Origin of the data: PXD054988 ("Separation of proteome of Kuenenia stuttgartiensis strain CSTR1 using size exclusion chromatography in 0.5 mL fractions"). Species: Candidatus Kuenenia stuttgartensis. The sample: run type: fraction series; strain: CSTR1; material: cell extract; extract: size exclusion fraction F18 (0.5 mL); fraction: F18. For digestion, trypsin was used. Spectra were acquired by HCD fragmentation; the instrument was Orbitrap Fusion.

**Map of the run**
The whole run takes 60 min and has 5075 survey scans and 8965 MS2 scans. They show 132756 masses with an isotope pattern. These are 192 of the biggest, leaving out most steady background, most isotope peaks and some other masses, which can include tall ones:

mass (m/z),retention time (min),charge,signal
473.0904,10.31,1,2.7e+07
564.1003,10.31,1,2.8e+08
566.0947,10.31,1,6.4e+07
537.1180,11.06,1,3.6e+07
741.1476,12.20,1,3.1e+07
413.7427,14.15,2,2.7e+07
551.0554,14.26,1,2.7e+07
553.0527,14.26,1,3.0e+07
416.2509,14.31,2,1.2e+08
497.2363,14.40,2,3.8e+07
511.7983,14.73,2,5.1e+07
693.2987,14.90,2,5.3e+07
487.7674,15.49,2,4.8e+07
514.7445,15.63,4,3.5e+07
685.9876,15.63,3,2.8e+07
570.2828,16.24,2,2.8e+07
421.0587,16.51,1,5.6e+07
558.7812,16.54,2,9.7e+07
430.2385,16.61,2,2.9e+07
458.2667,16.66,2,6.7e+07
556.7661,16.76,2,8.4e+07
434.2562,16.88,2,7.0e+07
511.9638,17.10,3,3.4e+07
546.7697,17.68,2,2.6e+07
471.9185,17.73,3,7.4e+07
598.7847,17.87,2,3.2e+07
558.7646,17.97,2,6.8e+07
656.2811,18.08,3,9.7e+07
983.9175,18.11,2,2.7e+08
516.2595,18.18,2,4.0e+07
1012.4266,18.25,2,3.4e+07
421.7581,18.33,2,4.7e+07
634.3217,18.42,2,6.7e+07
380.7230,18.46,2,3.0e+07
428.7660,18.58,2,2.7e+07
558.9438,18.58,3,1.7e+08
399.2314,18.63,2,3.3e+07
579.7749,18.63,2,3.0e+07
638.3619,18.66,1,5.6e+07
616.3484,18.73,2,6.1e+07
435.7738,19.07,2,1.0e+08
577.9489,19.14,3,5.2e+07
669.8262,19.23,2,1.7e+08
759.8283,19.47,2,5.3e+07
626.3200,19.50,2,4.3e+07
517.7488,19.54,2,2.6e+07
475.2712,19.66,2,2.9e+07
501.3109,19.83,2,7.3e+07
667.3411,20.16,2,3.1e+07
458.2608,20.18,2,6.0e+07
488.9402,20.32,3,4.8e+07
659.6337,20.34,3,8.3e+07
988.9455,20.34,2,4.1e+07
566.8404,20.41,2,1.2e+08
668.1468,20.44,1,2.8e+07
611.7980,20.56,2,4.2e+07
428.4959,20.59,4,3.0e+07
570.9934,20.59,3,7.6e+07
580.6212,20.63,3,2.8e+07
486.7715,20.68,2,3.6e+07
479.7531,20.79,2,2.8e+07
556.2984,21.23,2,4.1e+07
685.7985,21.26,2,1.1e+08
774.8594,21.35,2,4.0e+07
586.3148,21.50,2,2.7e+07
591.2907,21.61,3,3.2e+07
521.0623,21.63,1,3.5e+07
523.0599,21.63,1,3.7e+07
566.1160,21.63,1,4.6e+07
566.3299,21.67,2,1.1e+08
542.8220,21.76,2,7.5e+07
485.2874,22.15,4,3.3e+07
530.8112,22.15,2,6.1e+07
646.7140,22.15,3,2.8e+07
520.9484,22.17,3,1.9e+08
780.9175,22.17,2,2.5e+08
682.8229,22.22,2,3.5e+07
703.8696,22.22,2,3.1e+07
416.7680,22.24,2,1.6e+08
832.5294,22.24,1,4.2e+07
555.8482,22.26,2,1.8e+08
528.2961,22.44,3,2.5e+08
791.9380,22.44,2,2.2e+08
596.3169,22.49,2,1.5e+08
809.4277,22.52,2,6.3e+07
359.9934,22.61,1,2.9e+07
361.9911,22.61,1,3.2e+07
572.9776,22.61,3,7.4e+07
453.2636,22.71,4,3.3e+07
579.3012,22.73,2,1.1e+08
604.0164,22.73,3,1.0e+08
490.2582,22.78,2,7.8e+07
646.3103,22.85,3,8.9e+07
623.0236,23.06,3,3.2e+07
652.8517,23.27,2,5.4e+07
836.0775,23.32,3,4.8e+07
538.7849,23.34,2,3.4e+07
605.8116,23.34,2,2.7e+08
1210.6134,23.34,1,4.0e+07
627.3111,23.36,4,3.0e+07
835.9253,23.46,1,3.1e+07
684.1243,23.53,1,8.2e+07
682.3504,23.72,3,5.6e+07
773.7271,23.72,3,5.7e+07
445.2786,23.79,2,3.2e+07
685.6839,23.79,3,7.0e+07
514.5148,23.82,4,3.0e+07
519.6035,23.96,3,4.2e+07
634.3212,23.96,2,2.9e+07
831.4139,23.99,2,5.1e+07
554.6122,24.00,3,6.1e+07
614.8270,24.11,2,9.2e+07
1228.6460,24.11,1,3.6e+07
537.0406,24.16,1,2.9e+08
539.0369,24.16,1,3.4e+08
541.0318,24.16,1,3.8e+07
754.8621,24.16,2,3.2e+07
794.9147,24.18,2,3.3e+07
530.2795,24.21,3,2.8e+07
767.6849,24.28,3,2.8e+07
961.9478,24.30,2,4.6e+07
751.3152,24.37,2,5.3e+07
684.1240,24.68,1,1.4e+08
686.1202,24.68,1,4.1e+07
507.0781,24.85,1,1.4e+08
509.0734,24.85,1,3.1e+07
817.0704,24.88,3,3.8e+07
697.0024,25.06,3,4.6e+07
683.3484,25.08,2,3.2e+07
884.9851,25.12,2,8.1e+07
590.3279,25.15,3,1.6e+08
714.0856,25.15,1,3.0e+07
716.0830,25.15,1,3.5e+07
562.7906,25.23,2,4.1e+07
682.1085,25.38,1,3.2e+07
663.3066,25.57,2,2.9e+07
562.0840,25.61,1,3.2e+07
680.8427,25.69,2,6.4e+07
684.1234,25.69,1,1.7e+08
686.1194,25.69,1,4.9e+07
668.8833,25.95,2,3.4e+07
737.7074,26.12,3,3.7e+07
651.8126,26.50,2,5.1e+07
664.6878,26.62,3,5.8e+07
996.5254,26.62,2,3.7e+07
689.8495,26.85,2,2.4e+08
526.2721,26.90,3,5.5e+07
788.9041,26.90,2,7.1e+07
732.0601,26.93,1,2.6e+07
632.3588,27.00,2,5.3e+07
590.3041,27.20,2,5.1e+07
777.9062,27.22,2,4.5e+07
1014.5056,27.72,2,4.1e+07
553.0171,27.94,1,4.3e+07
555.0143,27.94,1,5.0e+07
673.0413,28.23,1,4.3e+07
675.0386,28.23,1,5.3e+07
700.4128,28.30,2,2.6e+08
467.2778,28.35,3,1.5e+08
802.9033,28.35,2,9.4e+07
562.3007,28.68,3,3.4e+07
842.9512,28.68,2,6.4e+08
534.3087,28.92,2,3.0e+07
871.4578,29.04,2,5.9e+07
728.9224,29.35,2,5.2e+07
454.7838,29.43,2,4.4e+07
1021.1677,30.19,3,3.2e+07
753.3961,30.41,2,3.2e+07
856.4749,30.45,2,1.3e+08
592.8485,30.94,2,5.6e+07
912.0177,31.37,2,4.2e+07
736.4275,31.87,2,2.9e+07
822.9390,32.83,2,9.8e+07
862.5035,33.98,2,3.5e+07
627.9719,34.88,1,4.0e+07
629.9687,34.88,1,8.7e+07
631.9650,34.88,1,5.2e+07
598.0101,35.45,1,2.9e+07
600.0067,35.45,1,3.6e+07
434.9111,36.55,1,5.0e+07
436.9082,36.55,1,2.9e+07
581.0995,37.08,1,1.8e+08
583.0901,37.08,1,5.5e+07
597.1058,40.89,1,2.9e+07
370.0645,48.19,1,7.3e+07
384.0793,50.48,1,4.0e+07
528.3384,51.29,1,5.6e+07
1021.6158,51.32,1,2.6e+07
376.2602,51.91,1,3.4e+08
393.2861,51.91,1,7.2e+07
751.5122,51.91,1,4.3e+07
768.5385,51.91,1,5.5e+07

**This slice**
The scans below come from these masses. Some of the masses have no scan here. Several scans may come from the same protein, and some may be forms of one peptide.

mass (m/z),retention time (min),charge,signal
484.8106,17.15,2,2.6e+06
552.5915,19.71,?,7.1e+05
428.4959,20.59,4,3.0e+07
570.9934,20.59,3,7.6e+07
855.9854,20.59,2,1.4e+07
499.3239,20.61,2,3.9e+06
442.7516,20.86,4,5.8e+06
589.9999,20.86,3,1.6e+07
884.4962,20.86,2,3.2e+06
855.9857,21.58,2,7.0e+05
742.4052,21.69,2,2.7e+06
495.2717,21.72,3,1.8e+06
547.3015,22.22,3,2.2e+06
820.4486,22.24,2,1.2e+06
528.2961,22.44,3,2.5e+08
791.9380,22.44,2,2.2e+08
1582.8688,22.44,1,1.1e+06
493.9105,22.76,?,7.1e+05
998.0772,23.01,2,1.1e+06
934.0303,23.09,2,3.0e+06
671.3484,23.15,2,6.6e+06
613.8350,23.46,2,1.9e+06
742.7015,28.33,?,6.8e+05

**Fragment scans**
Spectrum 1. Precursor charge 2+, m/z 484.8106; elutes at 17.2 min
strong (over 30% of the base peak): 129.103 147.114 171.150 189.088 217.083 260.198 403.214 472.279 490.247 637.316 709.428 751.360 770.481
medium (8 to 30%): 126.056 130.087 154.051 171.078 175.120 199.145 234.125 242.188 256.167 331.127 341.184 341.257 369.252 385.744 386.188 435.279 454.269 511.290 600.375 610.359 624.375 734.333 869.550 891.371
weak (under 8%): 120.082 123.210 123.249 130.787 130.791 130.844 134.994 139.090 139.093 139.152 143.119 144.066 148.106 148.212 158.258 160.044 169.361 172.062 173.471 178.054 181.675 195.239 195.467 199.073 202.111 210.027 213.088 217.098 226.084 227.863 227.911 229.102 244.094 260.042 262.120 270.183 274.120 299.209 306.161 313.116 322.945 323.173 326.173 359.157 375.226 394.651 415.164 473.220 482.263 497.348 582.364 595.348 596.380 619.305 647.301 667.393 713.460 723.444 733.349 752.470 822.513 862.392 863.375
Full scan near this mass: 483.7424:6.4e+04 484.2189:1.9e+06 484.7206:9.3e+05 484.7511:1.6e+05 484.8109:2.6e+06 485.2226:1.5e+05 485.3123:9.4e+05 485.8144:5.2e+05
Top hit: VVGIKPDIK [secure]
Peak labels:
  129.103 y1-H2O
  130.087 y1-NH3
  147.114 y1
  171.150 a2
  199.145 b2
  213.088 internal-PD
  242.188 y2-H2O
  256.167 b3
  260.198 y2
  270.183 internal-VGI
  299.209 internal-GIK
  326.173 internal-PDI
  341.184 internal-KPD
  341.257 a4
  369.252 b4
  375.226 y3
  385.744 y7²⁺
  435.279 y8²⁺
  454.269 y4-H2O
  472.279 y4
  497.348 b5
  582.364 y5-H2O
  600.375 y5
  709.428 b7
  713.460 y6
  752.470 y7-H2O
  770.481 y7
  822.513 b8
  869.550 y8

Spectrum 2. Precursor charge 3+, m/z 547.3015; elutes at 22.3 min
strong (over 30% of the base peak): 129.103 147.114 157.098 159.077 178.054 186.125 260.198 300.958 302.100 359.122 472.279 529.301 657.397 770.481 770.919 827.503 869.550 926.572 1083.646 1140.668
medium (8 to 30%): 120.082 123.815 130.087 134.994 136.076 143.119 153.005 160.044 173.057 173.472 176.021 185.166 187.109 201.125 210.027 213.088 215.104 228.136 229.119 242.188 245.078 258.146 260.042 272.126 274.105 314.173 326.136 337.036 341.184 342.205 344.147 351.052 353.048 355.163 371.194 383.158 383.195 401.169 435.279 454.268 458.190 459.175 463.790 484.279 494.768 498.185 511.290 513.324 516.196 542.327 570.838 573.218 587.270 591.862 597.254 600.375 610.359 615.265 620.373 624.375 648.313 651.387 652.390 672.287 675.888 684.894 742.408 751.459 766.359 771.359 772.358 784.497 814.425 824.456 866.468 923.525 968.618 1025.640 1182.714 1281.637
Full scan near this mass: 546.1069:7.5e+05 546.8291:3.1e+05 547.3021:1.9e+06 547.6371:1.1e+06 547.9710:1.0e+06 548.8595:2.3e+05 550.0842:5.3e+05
Top hit: VGDEVDVVGIK[+57.0215]PDIK [uncertain]; else VGDEVDVVGIKPD[+57.0215]IK [outside chance]
Peak labels, taking the likeliest candidate:
  129.103 a2
  130.087 y1-NH3
  147.114 y1
  157.098 b2
  173.057 internal-GD
  187.109 internal-VD-CO
  201.125 internal-EV-CO
  213.088 internal-PD
  215.104 internal-VD
  229.119 internal-EV
  242.188 y2-H2O
  245.078 internal-DE
  260.198 y2
  272.126 b3
  302.100 internal-GDE
  314.173 internal-VDV
  326.136 internal-DEV-H2O
  344.147 internal-DEV
  371.194 internal-DVVG
  383.158 b4-H2O
  401.169 b4
  454.268 y4-H2O
  459.175 internal-DEVD
  463.790 y8²⁺
  472.279 y4
  511.290 internal-IK[+57.0215]PD
  513.324 y9²⁺
  570.838 y10²⁺
  587.270 a6
  597.254 b6-H2O
  615.265 b6
  620.373 y11²⁺
  657.397 y5
  675.888 y12-H2O²⁺
  684.894 y12²⁺
  742.408 y13²⁺
  770.481 y6
  770.919 y14²⁺
  827.503 y7
  926.572 y8
  1025.640 y9
  1140.668 y10

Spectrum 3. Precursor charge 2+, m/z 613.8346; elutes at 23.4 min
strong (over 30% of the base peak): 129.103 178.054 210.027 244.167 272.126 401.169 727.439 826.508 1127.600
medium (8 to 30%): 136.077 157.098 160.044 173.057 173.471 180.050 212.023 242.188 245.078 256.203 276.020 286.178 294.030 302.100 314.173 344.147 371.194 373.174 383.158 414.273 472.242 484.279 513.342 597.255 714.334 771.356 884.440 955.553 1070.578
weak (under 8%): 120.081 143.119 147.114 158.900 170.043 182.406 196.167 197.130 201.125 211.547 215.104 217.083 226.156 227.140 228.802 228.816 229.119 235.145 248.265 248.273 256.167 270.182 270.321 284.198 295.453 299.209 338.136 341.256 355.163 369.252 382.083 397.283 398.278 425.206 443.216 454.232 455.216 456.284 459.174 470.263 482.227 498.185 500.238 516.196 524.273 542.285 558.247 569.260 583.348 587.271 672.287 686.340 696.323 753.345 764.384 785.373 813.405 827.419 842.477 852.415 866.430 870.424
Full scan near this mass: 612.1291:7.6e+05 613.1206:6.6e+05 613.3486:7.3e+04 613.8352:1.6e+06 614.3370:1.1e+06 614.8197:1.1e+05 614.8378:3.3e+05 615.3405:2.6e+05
Top hit: VGDEVDVVGIKP [secure]
Peak labels:
  129.103 a2
  157.098 b2
  173.057 internal-GD
  201.125 internal-EV-CO
  215.104 internal-VD
  217.083 internal-DE-CO
  226.156 y2-H2O
  227.140 y2-NH3
  229.119 internal-EV
  242.188 internal-IK
  244.167 y2
  245.078 internal-DE
  256.167 internal-VVG
  270.182 internal-VGI
  272.126 b3
  299.209 internal-GIK
  302.100 internal-GDE
  314.173 internal-VDV
  344.147 internal-DEV
  369.252 internal-VVGI
  371.194 internal-DVVG
  373.174 a4
  383.158 b4-H2O
  398.278 internal-VGIK
  401.169 b4
  414.273 y4
  443.216 internal-EVDV
  459.174 internal-DEVD
  472.242 a5
  482.227 b5-H2O
  500.238 b5
  513.342 y5
  597.255 b6-H2O
  686.340 a7
  696.323 b7-H2O
  714.334 b7
  727.439 y7
  813.405 b8
  826.508 y8
  852.415 b9-H2O
  870.424 b9
  955.553 y9
  1070.578 y10
  1127.600 y11

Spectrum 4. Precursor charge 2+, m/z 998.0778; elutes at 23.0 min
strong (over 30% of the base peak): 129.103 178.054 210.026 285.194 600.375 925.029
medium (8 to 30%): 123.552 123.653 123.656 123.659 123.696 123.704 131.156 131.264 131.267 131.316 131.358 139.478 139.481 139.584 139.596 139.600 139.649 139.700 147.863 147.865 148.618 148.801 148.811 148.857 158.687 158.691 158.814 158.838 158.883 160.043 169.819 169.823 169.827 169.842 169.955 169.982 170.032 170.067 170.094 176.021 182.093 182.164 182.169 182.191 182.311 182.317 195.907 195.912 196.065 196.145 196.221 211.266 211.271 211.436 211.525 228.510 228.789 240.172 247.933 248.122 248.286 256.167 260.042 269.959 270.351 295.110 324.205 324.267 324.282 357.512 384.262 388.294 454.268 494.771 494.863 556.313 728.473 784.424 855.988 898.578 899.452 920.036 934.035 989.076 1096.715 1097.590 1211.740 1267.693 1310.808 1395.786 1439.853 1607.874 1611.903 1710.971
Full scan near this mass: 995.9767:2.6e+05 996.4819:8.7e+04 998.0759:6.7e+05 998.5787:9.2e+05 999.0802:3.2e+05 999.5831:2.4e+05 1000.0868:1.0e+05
Top hit: [+57.0215]-VKVGDEVDVVGIKPDIKK [favoured]
Peak labels:
  129.103 a1
  256.167 internal-VVG
  285.194 b2
  384.262 b3
  388.294 y3
  454.268 internal-IKPD
  556.313 b5
  600.375 y5
  728.473 y6
  784.424 b7
  855.988 y16²⁺
  898.578 y8
  899.452 b8
  920.036 y17²⁺
  925.029 b17²⁺
  989.076 p-H2O²⁺
  1096.715 y10
  1097.590 b10
  1211.740 y11
  1267.693 b12
  1310.808 y12
  1395.786 b13
  1439.853 y13
  1607.874 b15
  1611.903 y15
  1710.971 y16

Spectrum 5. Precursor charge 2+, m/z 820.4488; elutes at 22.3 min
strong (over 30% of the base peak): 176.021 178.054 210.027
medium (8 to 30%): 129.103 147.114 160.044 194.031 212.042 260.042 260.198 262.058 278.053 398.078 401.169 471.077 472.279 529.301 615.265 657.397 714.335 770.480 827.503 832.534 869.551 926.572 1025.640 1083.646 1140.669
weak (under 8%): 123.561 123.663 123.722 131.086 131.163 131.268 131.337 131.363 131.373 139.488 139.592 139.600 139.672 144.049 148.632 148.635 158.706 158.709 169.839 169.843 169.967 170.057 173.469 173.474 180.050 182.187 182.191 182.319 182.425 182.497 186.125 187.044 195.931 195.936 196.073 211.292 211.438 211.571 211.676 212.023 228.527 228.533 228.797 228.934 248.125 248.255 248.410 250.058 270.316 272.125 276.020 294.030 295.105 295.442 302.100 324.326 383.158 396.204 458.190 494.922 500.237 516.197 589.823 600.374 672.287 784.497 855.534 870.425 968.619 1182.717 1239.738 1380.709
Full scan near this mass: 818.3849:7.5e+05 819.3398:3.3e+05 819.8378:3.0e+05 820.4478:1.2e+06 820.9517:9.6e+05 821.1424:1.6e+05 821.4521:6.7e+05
Compared with scan 3, this peptide measures about 413.23 Da heavier. The peaks in common include scan 3's b3, b4, b5, b7 and b9. Shifted by that mass: scan 3's y2 to 657.397 (y5 here), y4 to 827.503 (y7 here), y5 to 926.572 (y8 here), y7 to 1140.669 (y10 here), y8 to 1239.738 (y11 here).
Top hit: VGDEVDVVGIKPD[+57.0215]IK [favoured]; else VGDEVDVVGIK[+57.0215]PDIK [outside chance]
Peak labels, taking the likeliest candidate:
  129.103 a2
  147.114 y1
  260.198 y2
  272.125 b3
  302.100 internal-GDE
  383.158 b4-H2O
  401.169 b4
  500.237 b5
  529.301 y4
  615.265 b6
  657.397 y5
  714.335 b7
  770.480 y6
  827.503 y7
  870.425 b9
  926.572 y8
  1025.640 y9
  1140.669 y10
  1239.738 y11
  1380.709 b13

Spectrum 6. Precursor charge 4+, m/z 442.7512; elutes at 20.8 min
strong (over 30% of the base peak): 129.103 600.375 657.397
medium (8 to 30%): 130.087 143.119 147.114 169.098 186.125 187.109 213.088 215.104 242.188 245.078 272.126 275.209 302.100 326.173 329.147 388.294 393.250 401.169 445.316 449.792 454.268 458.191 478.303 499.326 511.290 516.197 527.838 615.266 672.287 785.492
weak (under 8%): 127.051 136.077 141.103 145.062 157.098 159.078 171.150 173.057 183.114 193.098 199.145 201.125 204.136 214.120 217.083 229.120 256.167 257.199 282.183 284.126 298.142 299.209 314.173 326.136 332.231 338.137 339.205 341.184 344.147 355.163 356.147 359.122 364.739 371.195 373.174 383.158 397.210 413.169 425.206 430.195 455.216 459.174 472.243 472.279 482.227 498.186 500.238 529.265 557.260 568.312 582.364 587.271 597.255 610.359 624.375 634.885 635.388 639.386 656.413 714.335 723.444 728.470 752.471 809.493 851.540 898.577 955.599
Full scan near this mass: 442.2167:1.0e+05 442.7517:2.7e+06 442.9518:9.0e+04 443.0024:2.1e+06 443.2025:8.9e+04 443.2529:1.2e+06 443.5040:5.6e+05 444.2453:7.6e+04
Against scan 3, the neutral mass is about 541.32 Da heavier. The peaks in common include scan 3's b2, b3, b4, b5 and b7. Moved by the same mass: that scan's y2 to 785.492 (y6 here), y4 to 955.599 (y8 here).
Top hit: VGDEVDVVGIK[+57.0215]PDIKK [uncertain]; else VGDEVDVVGIKPD[+57.0215]IKK [outside chance]
Peak labels, taking the likeliest candidate:
  129.103 a2
  130.087 y1-NH3
  145.062 internal-GD-CO
  147.114 y1
  157.098 b2
  171.150 internal-VV-CO
  173.057 internal-GD
  187.109 internal-VD-CO
  199.145 internal-VV
  201.125 internal-EV-CO
  213.088 internal-PD
  215.104 internal-VD
  217.083 internal-DE-CO
  229.120 internal-EV
  242.188 internal-IK
  245.078 internal-DE
  256.167 internal-VVG
  257.199 y2-H2O
  272.126 b3
  275.209 y2
  299.209 internal-IK[+57.0215]
  302.100 internal-GDE
  314.173 internal-VDV
  326.136 internal-DEV-H2O
  326.173 internal-PDI
  344.147 internal-DEV
  371.195 internal-DVVG
  373.174 a4
  383.158 b4-H2O
  388.294 y3
  393.250 y6²⁺
  401.169 b4
  449.792 y7²⁺
  454.268 internal-PDIK
  459.174 internal-DEVD
  472.243 a5
  478.303 y8²⁺
  482.227 b5-H2O
  500.238 b5
  511.290 internal-IK[+57.0215]PD
  527.838 y9²⁺
  582.364 y5-H2O
  587.271 a6
  597.255 b6-H2O
  600.375 y5
  615.266 b6
  634.885 y11²⁺
  635.388 y11²⁺ isotope
  714.335 b7
  785.492 y6
  898.577 y7
  955.599 y8

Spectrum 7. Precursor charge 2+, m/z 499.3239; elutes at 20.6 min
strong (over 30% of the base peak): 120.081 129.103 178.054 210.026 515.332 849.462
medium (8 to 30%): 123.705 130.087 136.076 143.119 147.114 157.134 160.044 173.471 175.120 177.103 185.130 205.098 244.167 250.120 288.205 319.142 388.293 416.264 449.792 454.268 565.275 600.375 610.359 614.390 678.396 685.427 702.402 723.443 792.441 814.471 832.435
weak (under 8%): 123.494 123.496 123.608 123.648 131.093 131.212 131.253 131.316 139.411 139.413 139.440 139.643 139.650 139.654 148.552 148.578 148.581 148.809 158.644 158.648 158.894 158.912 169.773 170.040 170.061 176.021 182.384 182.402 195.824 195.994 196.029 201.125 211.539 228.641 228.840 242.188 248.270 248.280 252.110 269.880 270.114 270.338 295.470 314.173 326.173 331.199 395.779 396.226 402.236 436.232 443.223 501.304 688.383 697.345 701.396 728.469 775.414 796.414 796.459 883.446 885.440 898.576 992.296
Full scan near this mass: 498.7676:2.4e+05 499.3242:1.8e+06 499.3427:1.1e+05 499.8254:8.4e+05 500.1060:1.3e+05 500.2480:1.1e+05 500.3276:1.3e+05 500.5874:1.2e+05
Top hit: VGIKPDIKK [favoured]
Peak labels:
  129.103 a2
  130.087 y1-NH3
  147.114 y1
  242.188 a3
  388.293 y3
  449.792 y8²⁺
  600.375 y5
  610.359 b6
  723.443 b7
  728.469 y6
  898.576 y8

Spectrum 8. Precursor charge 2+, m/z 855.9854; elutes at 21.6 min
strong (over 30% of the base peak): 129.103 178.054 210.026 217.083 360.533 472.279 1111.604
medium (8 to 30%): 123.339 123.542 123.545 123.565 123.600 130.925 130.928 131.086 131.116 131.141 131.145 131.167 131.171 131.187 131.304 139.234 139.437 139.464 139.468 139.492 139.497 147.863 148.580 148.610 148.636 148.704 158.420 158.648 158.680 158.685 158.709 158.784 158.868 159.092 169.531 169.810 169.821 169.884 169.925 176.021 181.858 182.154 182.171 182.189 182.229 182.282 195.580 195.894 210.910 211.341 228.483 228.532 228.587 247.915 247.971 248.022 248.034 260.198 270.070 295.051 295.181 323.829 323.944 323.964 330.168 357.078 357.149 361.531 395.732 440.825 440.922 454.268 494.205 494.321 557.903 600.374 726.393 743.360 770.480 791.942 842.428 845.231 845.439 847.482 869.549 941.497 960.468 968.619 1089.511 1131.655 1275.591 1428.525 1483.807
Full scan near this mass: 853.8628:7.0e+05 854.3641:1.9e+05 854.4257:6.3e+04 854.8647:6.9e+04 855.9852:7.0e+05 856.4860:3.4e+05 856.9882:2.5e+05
Against scan 1, this peptide measures about 742.35 Da heavier. Shared peaks include that scan's y2, y4, y5, y7 and y8. Shifted by that mass: that scan's b2 to 941.497 (b9 here), b4 to 1111.604 (b11 here).
Top hit: KVGDEVDVVGIKPDIK [secure]
Peak labels:
  129.103 y1-H2O
  260.198 y2
  454.268 y4-H2O
  472.279 y4
  600.374 y5
  726.393 b14²⁺
  743.360 b7
  770.480 y7
  791.942 y15²⁺
  842.428 b8
  847.482 p-NH3²⁺
  869.549 y8
  941.497 b9
  968.619 y9
  1111.604 b11
  1483.807 y14

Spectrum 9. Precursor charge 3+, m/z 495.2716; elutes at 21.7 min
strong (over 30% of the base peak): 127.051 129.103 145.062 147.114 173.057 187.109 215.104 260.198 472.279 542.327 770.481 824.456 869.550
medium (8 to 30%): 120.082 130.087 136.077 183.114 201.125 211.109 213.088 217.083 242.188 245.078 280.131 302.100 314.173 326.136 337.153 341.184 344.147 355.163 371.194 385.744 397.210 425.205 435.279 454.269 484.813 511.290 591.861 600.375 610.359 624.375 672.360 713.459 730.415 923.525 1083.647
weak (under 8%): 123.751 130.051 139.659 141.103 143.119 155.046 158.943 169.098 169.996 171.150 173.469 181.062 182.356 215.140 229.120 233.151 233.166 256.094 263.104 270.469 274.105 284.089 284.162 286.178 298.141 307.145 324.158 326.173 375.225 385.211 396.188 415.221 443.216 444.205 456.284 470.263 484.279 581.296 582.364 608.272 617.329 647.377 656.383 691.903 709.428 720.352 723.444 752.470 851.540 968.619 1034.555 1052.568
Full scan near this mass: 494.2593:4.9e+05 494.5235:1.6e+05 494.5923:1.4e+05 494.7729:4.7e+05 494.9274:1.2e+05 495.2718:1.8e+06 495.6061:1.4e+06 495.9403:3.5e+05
Compared with scan 8, the neutral mass is about 227.16 Da lighter. The peaks in common include scan 8's y2, y4, y5, y7, y8 and y9.
Top hit: GDEVDVVGIKPDIK [secure]
Peak labels:
  129.103 y1-H2O
  130.087 y1-NH3
  145.062 a2
  147.114 y1
  155.046 b2-H2O
  173.057 b2
  187.109 internal-VD-CO
  201.125 internal-EV-CO
  211.109 internal-EV-H2O
  213.088 internal-PD
  215.104 internal-VD
  217.083 internal-DE-CO
  229.120 internal-EV
  242.188 y2-H2O
  245.078 internal-DE
  260.198 y2
  274.105 a3
  284.089 b3-H2O
  302.100 b3
  314.173 internal-VDV
  326.136 internal-DEV-H2O
  326.173 internal-PDI
  341.184 internal-KPD
  344.147 internal-DEV
  371.194 internal-DVVG
  375.225 y3
  385.744 y7²⁺
  435.279 y8²⁺
  443.216 internal-EVDV
  454.269 y4-H2O
  472.279 y4
  484.813 y9²⁺
  542.327 y10²⁺
  582.364 y5-H2O
  591.861 y11²⁺
  600.375 y5
  647.377 y12-H2O²⁺
  656.383 y12²⁺
  713.459 y6
  752.470 y7-H2O
  770.481 y7
  851.540 y8-H2O
  869.550 y8
  968.619 y9
  1083.647 y10

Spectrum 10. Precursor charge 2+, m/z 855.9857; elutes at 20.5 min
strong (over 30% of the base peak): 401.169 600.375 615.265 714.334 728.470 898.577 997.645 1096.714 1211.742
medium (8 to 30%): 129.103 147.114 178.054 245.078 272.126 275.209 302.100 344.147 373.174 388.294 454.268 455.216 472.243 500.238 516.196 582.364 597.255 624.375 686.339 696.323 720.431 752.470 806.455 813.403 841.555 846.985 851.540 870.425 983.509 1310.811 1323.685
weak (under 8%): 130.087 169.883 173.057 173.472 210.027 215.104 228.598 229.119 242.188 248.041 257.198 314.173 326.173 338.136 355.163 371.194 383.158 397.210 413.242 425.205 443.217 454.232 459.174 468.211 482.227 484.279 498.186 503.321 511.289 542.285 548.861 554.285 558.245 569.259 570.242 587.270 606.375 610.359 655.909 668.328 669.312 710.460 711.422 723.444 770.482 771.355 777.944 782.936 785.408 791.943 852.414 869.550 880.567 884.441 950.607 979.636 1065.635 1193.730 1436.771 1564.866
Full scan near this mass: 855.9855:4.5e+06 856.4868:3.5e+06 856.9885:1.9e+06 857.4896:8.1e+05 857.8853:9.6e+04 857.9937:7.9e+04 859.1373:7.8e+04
Relative to scan 9, this peptide measures about 227.16 Da heavier. Recurring here: that scan's y1. Shifted by that mass, divided by the ion's charge: scan 9's y7 to 997.645 (y9 here), y8 to 1096.714 (y10 here), y8²⁺ to 548.861 (y10²⁺ here), y10 to 1310.811 (y12 here), y10²⁺ to 655.909 (y12²⁺ here).
Top hit: VGDEVDVVGIKPDIKK [secure]
Peak labels:
  129.103 a2
  130.087 y1-NH3
  147.114 y1
  173.057 internal-GD
  215.104 internal-VD
  229.119 internal-EV
  242.188 internal-IK
  245.078 internal-DE
  257.198 y2-H2O
  272.126 b3
  275.209 y2
  302.100 internal-GDE
  314.173 internal-VDV
  326.173 internal-PDI
  344.147 internal-DEV
  371.194 internal-DVVG
  373.174 a4
  383.158 b4-H2O
  388.294 y3
  401.169 b4
  413.242 internal-VDVV
  443.217 internal-EVDV
  454.268 internal-IKPD
  459.174 internal-DEVD
  472.243 a5
  482.227 b5-H2O
  500.238 b5
  503.321 y4
  548.861 y10²⁺
  582.364 y5-H2O
  587.270 a6
  597.255 b6-H2O
  600.375 y5
  606.375 y11²⁺
  615.265 b6
  655.909 y12²⁺
  686.339 a7
  696.323 b7-H2O
  710.460 y6-H2O
  711.422 y13-H2O²⁺
  714.334 b7
  720.431 y13²⁺
  728.470 y6
  777.944 y14²⁺
  782.936 b15²⁺
  785.408 a8
  806.455 y15²⁺
  813.403 b8
  841.555 y7
  846.985 p-H2O²⁺
  852.414 b9-H2O
  870.425 b9
  880.567 y8-H2O
  898.577 y8
  979.636 y9-H2O
  983.509 b10
  997.645 y9
  1096.714 y10
  1193.730 y11-H2O
  1211.742 y11
  1310.811 y12
  1323.685 b13
  1436.771 b14
  1564.866 b15

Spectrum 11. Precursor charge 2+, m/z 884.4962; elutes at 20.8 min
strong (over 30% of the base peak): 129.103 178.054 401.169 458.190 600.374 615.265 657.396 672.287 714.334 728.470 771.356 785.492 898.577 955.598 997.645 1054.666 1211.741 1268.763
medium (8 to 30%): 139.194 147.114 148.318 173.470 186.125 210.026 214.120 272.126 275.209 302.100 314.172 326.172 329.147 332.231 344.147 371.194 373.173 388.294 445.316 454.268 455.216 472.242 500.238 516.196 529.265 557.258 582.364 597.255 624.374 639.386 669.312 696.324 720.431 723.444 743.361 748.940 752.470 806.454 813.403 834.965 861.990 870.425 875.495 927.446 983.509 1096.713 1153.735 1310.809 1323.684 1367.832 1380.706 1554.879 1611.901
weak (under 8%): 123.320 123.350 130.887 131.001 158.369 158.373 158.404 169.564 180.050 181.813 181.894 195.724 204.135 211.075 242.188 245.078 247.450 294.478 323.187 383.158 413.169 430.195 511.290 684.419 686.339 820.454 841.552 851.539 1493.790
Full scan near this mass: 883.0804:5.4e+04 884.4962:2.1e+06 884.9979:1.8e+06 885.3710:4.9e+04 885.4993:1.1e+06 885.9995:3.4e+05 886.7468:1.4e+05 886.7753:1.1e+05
Top hit: VGDEVDVVGIKPD[+57.0215]IKK [outside chance]; else VGDEVDVVGIK[+57.0215]PDIKK [outside chance]; else [+57.0215]-VGDEVDVVGIKPDIKK [outside chance]
Peak labels, taking the likeliest candidate:
  129.103 a2
  147.114 y1
  242.188 internal-IK
  245.078 internal-DE
  272.126 b3
  275.209 y2
  302.100 internal-GDE
  314.172 internal-VDV
  344.147 internal-DEV
  371.194 internal-DVVG
  373.173 a4
  383.158 b4-H2O
  388.294 y3
  401.169 b4
  472.242 a5
  500.238 b5
  511.290 internal-IKPD[+57.0215]
  597.255 b6-H2O
  615.265 b6
  639.386 y5-H2O
  657.396 y5
  684.419 y12²⁺
  686.339 a7
  696.324 b7-H2O
  714.334 b7
  748.940 y13²⁺
  785.492 y6
  806.454 y14²⁺
  813.403 b8
  834.965 y15²⁺
  870.425 b9
  875.495 p-H2O²⁺
  898.577 y7
  955.598 y8
  983.509 b10
  1054.666 y9
  1153.735 y10
  1268.763 y11
  1367.832 y12
  1380.706 b13
  1493.790 b14
  1611.901 y14

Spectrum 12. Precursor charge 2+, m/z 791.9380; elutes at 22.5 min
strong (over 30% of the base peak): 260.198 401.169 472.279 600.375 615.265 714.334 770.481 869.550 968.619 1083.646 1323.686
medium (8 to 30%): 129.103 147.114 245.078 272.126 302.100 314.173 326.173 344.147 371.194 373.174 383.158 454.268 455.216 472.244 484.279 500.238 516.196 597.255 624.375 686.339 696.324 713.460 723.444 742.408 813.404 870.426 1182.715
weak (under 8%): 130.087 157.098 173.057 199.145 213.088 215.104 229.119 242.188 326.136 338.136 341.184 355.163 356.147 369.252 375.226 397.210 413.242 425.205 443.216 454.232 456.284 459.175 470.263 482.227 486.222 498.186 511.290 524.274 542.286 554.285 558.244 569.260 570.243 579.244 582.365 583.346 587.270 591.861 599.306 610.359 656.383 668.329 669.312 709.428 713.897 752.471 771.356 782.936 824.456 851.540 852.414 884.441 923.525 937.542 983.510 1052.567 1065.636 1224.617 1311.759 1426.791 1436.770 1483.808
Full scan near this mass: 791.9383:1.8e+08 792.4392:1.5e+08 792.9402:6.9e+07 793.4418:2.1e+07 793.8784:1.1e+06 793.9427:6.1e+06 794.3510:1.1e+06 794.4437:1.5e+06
Against scan 9, the neutral mass is about 99.07 Da heavier. The peaks in common include that scan's y5, y6, y7, y8, y9, y10, y11²⁺ and y12²⁺. Moved by the same mass: scan 9's b2 to 272.126 (b3 here), b3 to 401.169 (b4 here).
Top hit: VGDEVDVVGIKPDIK [secure]
Peak labels:
  129.103 a2
  130.087 y1-NH3
  147.114 y1
  157.098 b2
  173.057 internal-GD
  199.145 internal-VV
  213.088 internal-PD
  215.104 internal-VD
  229.119 internal-EV
  242.188 y2-H2O
  245.078 internal-DE
  260.198 y2
  272.126 b3
  302.100 internal-GDE
  314.173 internal-VDV
  326.136 internal-DEV-H2O
  326.173 internal-PDI
  341.184 internal-KPD
  344.147 internal-DEV
  369.252 internal-VVGI
  371.194 internal-DVVG
  373.174 a4
  375.226 y3
  383.158 b4-H2O
  401.169 b4
  413.242 internal-VDVV
  443.216 internal-EVDV
  454.268 y4-H2O
  459.175 internal-DEVD
  472.244 a5
  472.279 y4
  482.227 b5-H2O
  500.238 b5
  582.365 y5-H2O
  583.346 y5-NH3
  587.270 a6
  591.861 y11²⁺
  597.255 b6-H2O
  600.375 y5
  615.265 b6
  656.383 y12²⁺
  686.339 a7
  696.324 b7-H2O
  713.460 y6
  713.897 y13²⁺
  714.334 b7
  742.408 y14²⁺
  752.471 y7-H2O
  770.481 y7
  782.936 p-H2O²⁺
  813.404 b8
  851.540 y8-H2O
  852.414 b9-H2O
  869.550 y8
  870.426 b9
  968.619 y9
  983.510 b10
  1065.636 y10-H2O
  1083.646 y10
  1182.715 y11
  1311.759 y12
  1323.686 b13
  1426.791 y13
  1436.770 b14
  1483.808 y14

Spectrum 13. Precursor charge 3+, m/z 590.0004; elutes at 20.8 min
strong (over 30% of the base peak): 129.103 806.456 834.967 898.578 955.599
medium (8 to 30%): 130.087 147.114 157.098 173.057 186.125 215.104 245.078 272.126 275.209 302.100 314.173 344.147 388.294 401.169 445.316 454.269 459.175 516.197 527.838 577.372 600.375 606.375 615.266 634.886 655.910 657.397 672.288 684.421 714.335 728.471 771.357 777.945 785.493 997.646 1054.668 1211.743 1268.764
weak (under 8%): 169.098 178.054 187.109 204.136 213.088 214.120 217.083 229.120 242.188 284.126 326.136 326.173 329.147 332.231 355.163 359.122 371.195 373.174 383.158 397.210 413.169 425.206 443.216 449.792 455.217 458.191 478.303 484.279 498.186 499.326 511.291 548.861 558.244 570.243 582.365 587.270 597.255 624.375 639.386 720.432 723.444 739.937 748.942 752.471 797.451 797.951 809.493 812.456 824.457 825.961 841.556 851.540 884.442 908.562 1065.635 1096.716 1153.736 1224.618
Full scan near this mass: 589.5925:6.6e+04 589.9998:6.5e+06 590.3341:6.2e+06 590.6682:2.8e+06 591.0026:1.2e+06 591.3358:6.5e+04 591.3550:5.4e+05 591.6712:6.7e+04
Top hit: VGDEVDVVGIK[+57.0215]PDIKK [outside chance]; else VGDEVDVVGIKPD[+57.0215]IKK [outside chance]; else VGDEVDVVGIKPDIK[+57.0215]K [outside chance]
Peak labels, taking the likeliest candidate:
  129.103 a2
  130.087 y1-NH3
  147.114 y1
  157.098 b2
  173.057 internal-GD
  187.109 internal-VD-CO
  213.088 internal-PD
  215.104 internal-VD
  217.083 internal-DE-CO
  229.120 internal-EV
  242.188 internal-IK
  245.078 internal-DE
  272.126 b3
  275.209 y2
  302.100 internal-GDE
  314.173 internal-VDV
  326.136 internal-DEV-H2O
  326.173 internal-PDI
  344.147 internal-DEV
  371.195 internal-DVVG
  373.174 a4
  383.158 b4-H2O
  388.294 y3
  401.169 b4
  443.216 internal-EVDV
  449.792 y7²⁺
  454.269 internal-PDIK
  459.175 internal-DEVD
  478.303 y8²⁺
  511.291 internal-IK[+57.0215]PD
  527.838 y9²⁺
  577.372 y10²⁺
  582.365 y5-H2O
  587.270 a6
  597.255 b6-H2O
  600.375 y5
  615.266 b6
  634.886 y11²⁺
  684.421 y12²⁺
  714.335 b7
  739.937 y13-H2O²⁺
  748.942 y13²⁺
  785.493 y6
  797.451 y14-H2O²⁺
  797.951 y14-H2O²⁺ isotope
  806.456 y14²⁺
  825.961 y15-H2O²⁺
  834.967 y15²⁺
  898.578 y7
  955.599 y8
  1054.668 y9
  1153.736 y10
  1268.764 y11

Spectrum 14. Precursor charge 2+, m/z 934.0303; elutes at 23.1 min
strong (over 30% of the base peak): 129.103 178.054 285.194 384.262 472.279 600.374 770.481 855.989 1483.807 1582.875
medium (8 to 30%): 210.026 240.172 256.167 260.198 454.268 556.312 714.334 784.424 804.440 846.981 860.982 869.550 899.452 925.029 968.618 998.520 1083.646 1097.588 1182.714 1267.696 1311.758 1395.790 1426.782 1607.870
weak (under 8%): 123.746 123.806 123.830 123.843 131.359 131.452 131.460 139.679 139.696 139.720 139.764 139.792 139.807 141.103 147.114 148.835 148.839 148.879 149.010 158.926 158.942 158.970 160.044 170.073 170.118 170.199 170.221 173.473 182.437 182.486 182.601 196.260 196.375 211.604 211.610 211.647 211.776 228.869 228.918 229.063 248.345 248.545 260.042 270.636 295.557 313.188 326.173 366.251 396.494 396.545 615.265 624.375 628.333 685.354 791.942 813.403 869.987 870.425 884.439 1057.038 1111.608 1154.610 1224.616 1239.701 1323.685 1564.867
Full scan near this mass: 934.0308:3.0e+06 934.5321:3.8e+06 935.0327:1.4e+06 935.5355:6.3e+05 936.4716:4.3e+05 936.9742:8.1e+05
Relative to scan 8, the neutral mass is about 156.09 Da heavier. The peaks in common include scan 8's y2, y4, y5, y7, y8, y9, y14 and y15²⁺. Shifted by that mass, divided by the ion's charge: that scan's b7 to 899.452 (b8 here), b8 to 998.520 (b9 here), b9 to 1097.588 (b10 here), b11 to 1267.696 (b12 here), b14²⁺ to 804.440 (b15²⁺ here).
Top hit: [+57.0215]-VKVGDEVDVVGIKPDIK [uncertain]
Peak labels:
  129.103 a1
  147.114 y1
  256.167 internal-VVG
  260.198 y2
  285.194 b2
  326.173 internal-PDI
  366.251 b3-H2O
  384.262 b3
  454.268 y4-H2O
  472.279 y4
  556.312 b5
  600.374 y5
  685.354 b6
  770.481 y7
  784.424 b7
  791.942 y15²⁺
  804.440 b15²⁺
  846.981 y16-H2O²⁺
  855.989 y16²⁺
  860.982 b16²⁺
  869.550 y8
  899.452 b8
  925.029 p-H2O²⁺
  968.618 y9
  998.520 b9
  1083.646 y10
  1097.588 b10
  1154.610 b11
  1182.714 y11
  1239.701 a12
  1267.696 b12
  1311.758 y12
  1395.790 b13
  1426.782 y13
  1483.807 y14
  1564.867 y15-H2O
  1582.875 y15
  1607.870 b15

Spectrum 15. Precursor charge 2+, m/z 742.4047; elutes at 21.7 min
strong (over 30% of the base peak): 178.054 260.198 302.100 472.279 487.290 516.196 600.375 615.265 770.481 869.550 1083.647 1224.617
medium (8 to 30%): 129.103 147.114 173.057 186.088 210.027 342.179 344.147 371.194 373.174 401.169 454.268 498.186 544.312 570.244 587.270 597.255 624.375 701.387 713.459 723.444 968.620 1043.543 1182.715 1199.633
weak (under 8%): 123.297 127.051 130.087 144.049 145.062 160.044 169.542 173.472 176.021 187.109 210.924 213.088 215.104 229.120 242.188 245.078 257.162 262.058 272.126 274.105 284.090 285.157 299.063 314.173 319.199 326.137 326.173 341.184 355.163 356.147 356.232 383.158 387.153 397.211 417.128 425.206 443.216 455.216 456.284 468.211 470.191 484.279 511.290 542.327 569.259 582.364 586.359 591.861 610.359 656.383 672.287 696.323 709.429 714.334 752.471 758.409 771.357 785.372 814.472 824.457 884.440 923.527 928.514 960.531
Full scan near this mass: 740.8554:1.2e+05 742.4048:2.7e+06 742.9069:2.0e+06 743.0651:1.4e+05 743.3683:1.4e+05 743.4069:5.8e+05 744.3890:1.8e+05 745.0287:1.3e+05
Same neutral mass as scan 9, in a different charge state and at about the same time. Shared peaks include that scan's y6, y7, y8, y9, y10, y10²⁺, y11²⁺ and y12²⁺.
Top hit: GDEVDVVGIKPDIK [secure]
Peak labels:
  129.103 y1-H2O
  130.087 y1-NH3
  145.062 a2
  147.114 y1
  173.057 b2
  187.109 internal-VD-CO
  213.088 internal-PD
  215.104 internal-VD
  229.120 internal-EV
  242.188 y2-H2O
  245.078 internal-DE
  260.198 y2
  274.105 a3
  284.090 b3-H2O
  302.100 b3
  314.173 internal-VDV
  326.137 internal-DEV-H2O
  326.173 internal-PDI
  341.184 internal-KPD
  344.147 internal-DEV
  371.194 internal-DVVG
  373.174 a4
  383.158 b4-H2O
  401.169 b4
  443.216 internal-EVDV
  454.268 y4-H2O
  472.279 y4
  498.186 b5-H2O
  516.196 b5
  542.327 y10²⁺
  582.364 y5-H2O
  587.270 a6
  591.861 y11²⁺
  597.255 b6-H2O
  600.375 y5
  615.265 b6
  656.383 y12²⁺
  696.323 b7-H2O
  713.459 y6
  714.334 b7
  752.471 y7-H2O
  770.481 y7
  771.357 b8
  869.550 y8
  884.440 b9
  968.620 y9
  1083.647 y10
  1182.715 y11
  1224.617 b12

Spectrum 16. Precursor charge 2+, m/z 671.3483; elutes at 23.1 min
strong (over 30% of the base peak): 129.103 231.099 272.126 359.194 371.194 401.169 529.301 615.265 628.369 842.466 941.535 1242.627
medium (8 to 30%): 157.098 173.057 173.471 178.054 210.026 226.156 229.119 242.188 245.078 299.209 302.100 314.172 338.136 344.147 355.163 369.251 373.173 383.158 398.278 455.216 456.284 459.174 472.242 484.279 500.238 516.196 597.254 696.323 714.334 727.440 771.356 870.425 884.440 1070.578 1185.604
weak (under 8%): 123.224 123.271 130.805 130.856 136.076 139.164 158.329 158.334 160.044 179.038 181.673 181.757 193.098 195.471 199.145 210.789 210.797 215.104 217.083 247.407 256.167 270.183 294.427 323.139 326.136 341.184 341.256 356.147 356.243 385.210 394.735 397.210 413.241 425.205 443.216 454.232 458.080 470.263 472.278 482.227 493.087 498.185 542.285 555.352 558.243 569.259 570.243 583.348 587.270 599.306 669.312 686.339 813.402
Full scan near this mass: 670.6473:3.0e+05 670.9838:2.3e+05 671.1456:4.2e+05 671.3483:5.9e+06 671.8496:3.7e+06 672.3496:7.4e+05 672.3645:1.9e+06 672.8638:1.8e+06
Against scan 3, this peptide measures about 115.03 Da heavier. Recurring here: scan 3's b2, b3, b4, b5, b7, b8 and b9. Shifted by that mass: that scan's y2 to 359.194 (y3 here), y4 to 529.301 (y5 here), y5 to 628.369 (y6 here), y7 to 842.466 (y8 here), y8 to 941.535 (y9 here).
Top hit: VGDEVDVVGIKPD [secure]
Peak labels:
  129.103 a2
  157.098 b2
  173.057 internal-GD
  199.145 internal-VV
  215.104 internal-VD
  217.083 internal-DE-CO
  226.156 internal-KP
  229.119 internal-EV
  231.099 y2
  242.188 internal-IK
  245.078 internal-DE
  256.167 internal-VVG
  270.183 internal-VGI
  272.126 b3
  299.209 internal-GIK
  302.100 internal-GDE
  314.172 internal-VDV
  326.136 internal-DEV-H2O
  341.184 y3-H2O
  344.147 internal-DEV
  359.194 y3
  369.251 internal-VVGI
  371.194 internal-DVVG
  373.173 a4
  383.158 b4-H2O
  398.278 internal-VGIK
  401.169 b4
  413.241 internal-VDVV
  443.216 internal-EVDV
  459.174 internal-DEVD
  472.242 a5
  472.278 y4
  482.227 b5-H2O
  500.238 b5
  529.301 y5
  587.270 a6
  597.254 b6-H2O
  615.265 b6
  628.369 y6
  686.339 a7
  696.323 b7-H2O
  714.334 b7
  727.440 y7
  813.402 b8
  842.466 y8
  870.425 b9
  941.535 y9
  1070.578 y10
  1185.604 y11
  1242.627 y12

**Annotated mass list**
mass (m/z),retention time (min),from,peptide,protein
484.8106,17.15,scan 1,VVGIKPDIK,tufA
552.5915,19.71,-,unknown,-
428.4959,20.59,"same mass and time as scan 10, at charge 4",VGDEVDVVGIKPDIKK,tufA
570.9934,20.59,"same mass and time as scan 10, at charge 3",VGDEVDVVGIKPDIKK,tufA
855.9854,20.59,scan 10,VGDEVDVVGIKPDIKK,tufA
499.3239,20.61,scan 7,VGIKPDIKK (uncertain),"tufA, if the peptide is right"
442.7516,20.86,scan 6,VGDEVDVVGIK[+57.0215]PDIKK (uncertain),"tufA, if the peptide is right"
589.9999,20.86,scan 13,VGDEVDVVGIK[+57.0215]PDIKK (only a guess),"tufA, if the peptide is right"
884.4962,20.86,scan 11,VGDEVDVVGIKPD[+57.0215]IKK (only a guess),"tufA, if the peptide is right"
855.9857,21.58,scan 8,KVGDEVDVVGIKPDIK,tufA
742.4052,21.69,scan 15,GDEVDVVGIKPDIK,tufA
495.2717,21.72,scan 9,GDEVDVVGIKPDIK,tufA
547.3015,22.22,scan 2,VGDEVDVVGIK[+57.0215]PDIK (only a guess),"tufA, if the peptide is right"
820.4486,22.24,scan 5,VGDEVDVVGIKPD[+57.0215]IK (uncertain),"tufA, if the peptide is right"
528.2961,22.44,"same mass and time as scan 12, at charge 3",VGDEVDVVGIKPDIK,tufA
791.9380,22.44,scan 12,VGDEVDVVGIKPDIK,tufA
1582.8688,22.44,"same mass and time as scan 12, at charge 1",VGDEVDVVGIKPDIK,tufA
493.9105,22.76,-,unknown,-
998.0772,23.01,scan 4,[+57.0215]-VKVGDEVDVVGIKPDIKK (uncertain),"tufA, if the peptide is right"
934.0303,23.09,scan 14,[+57.0215]-VKVGDEVDVVGIKPDIK (uncertain),"tufA, if the peptide is right"
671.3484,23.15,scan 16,VGDEVDVVGIKPD,tufA
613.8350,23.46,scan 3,VGDEVDVVGIKP,tufA
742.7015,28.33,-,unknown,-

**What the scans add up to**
- Scans 1, 3, 8, 9, 10, 12, 15 and 16: 7 peptides of Elongation factor Tu (tufA, Q1Q123, Kuenenia stuttgartiensis). These scans cover residues 243-259 of its 400 residues. Scans 2, 4, 5, 6, 7, 11, 13 and 14 may belong here too.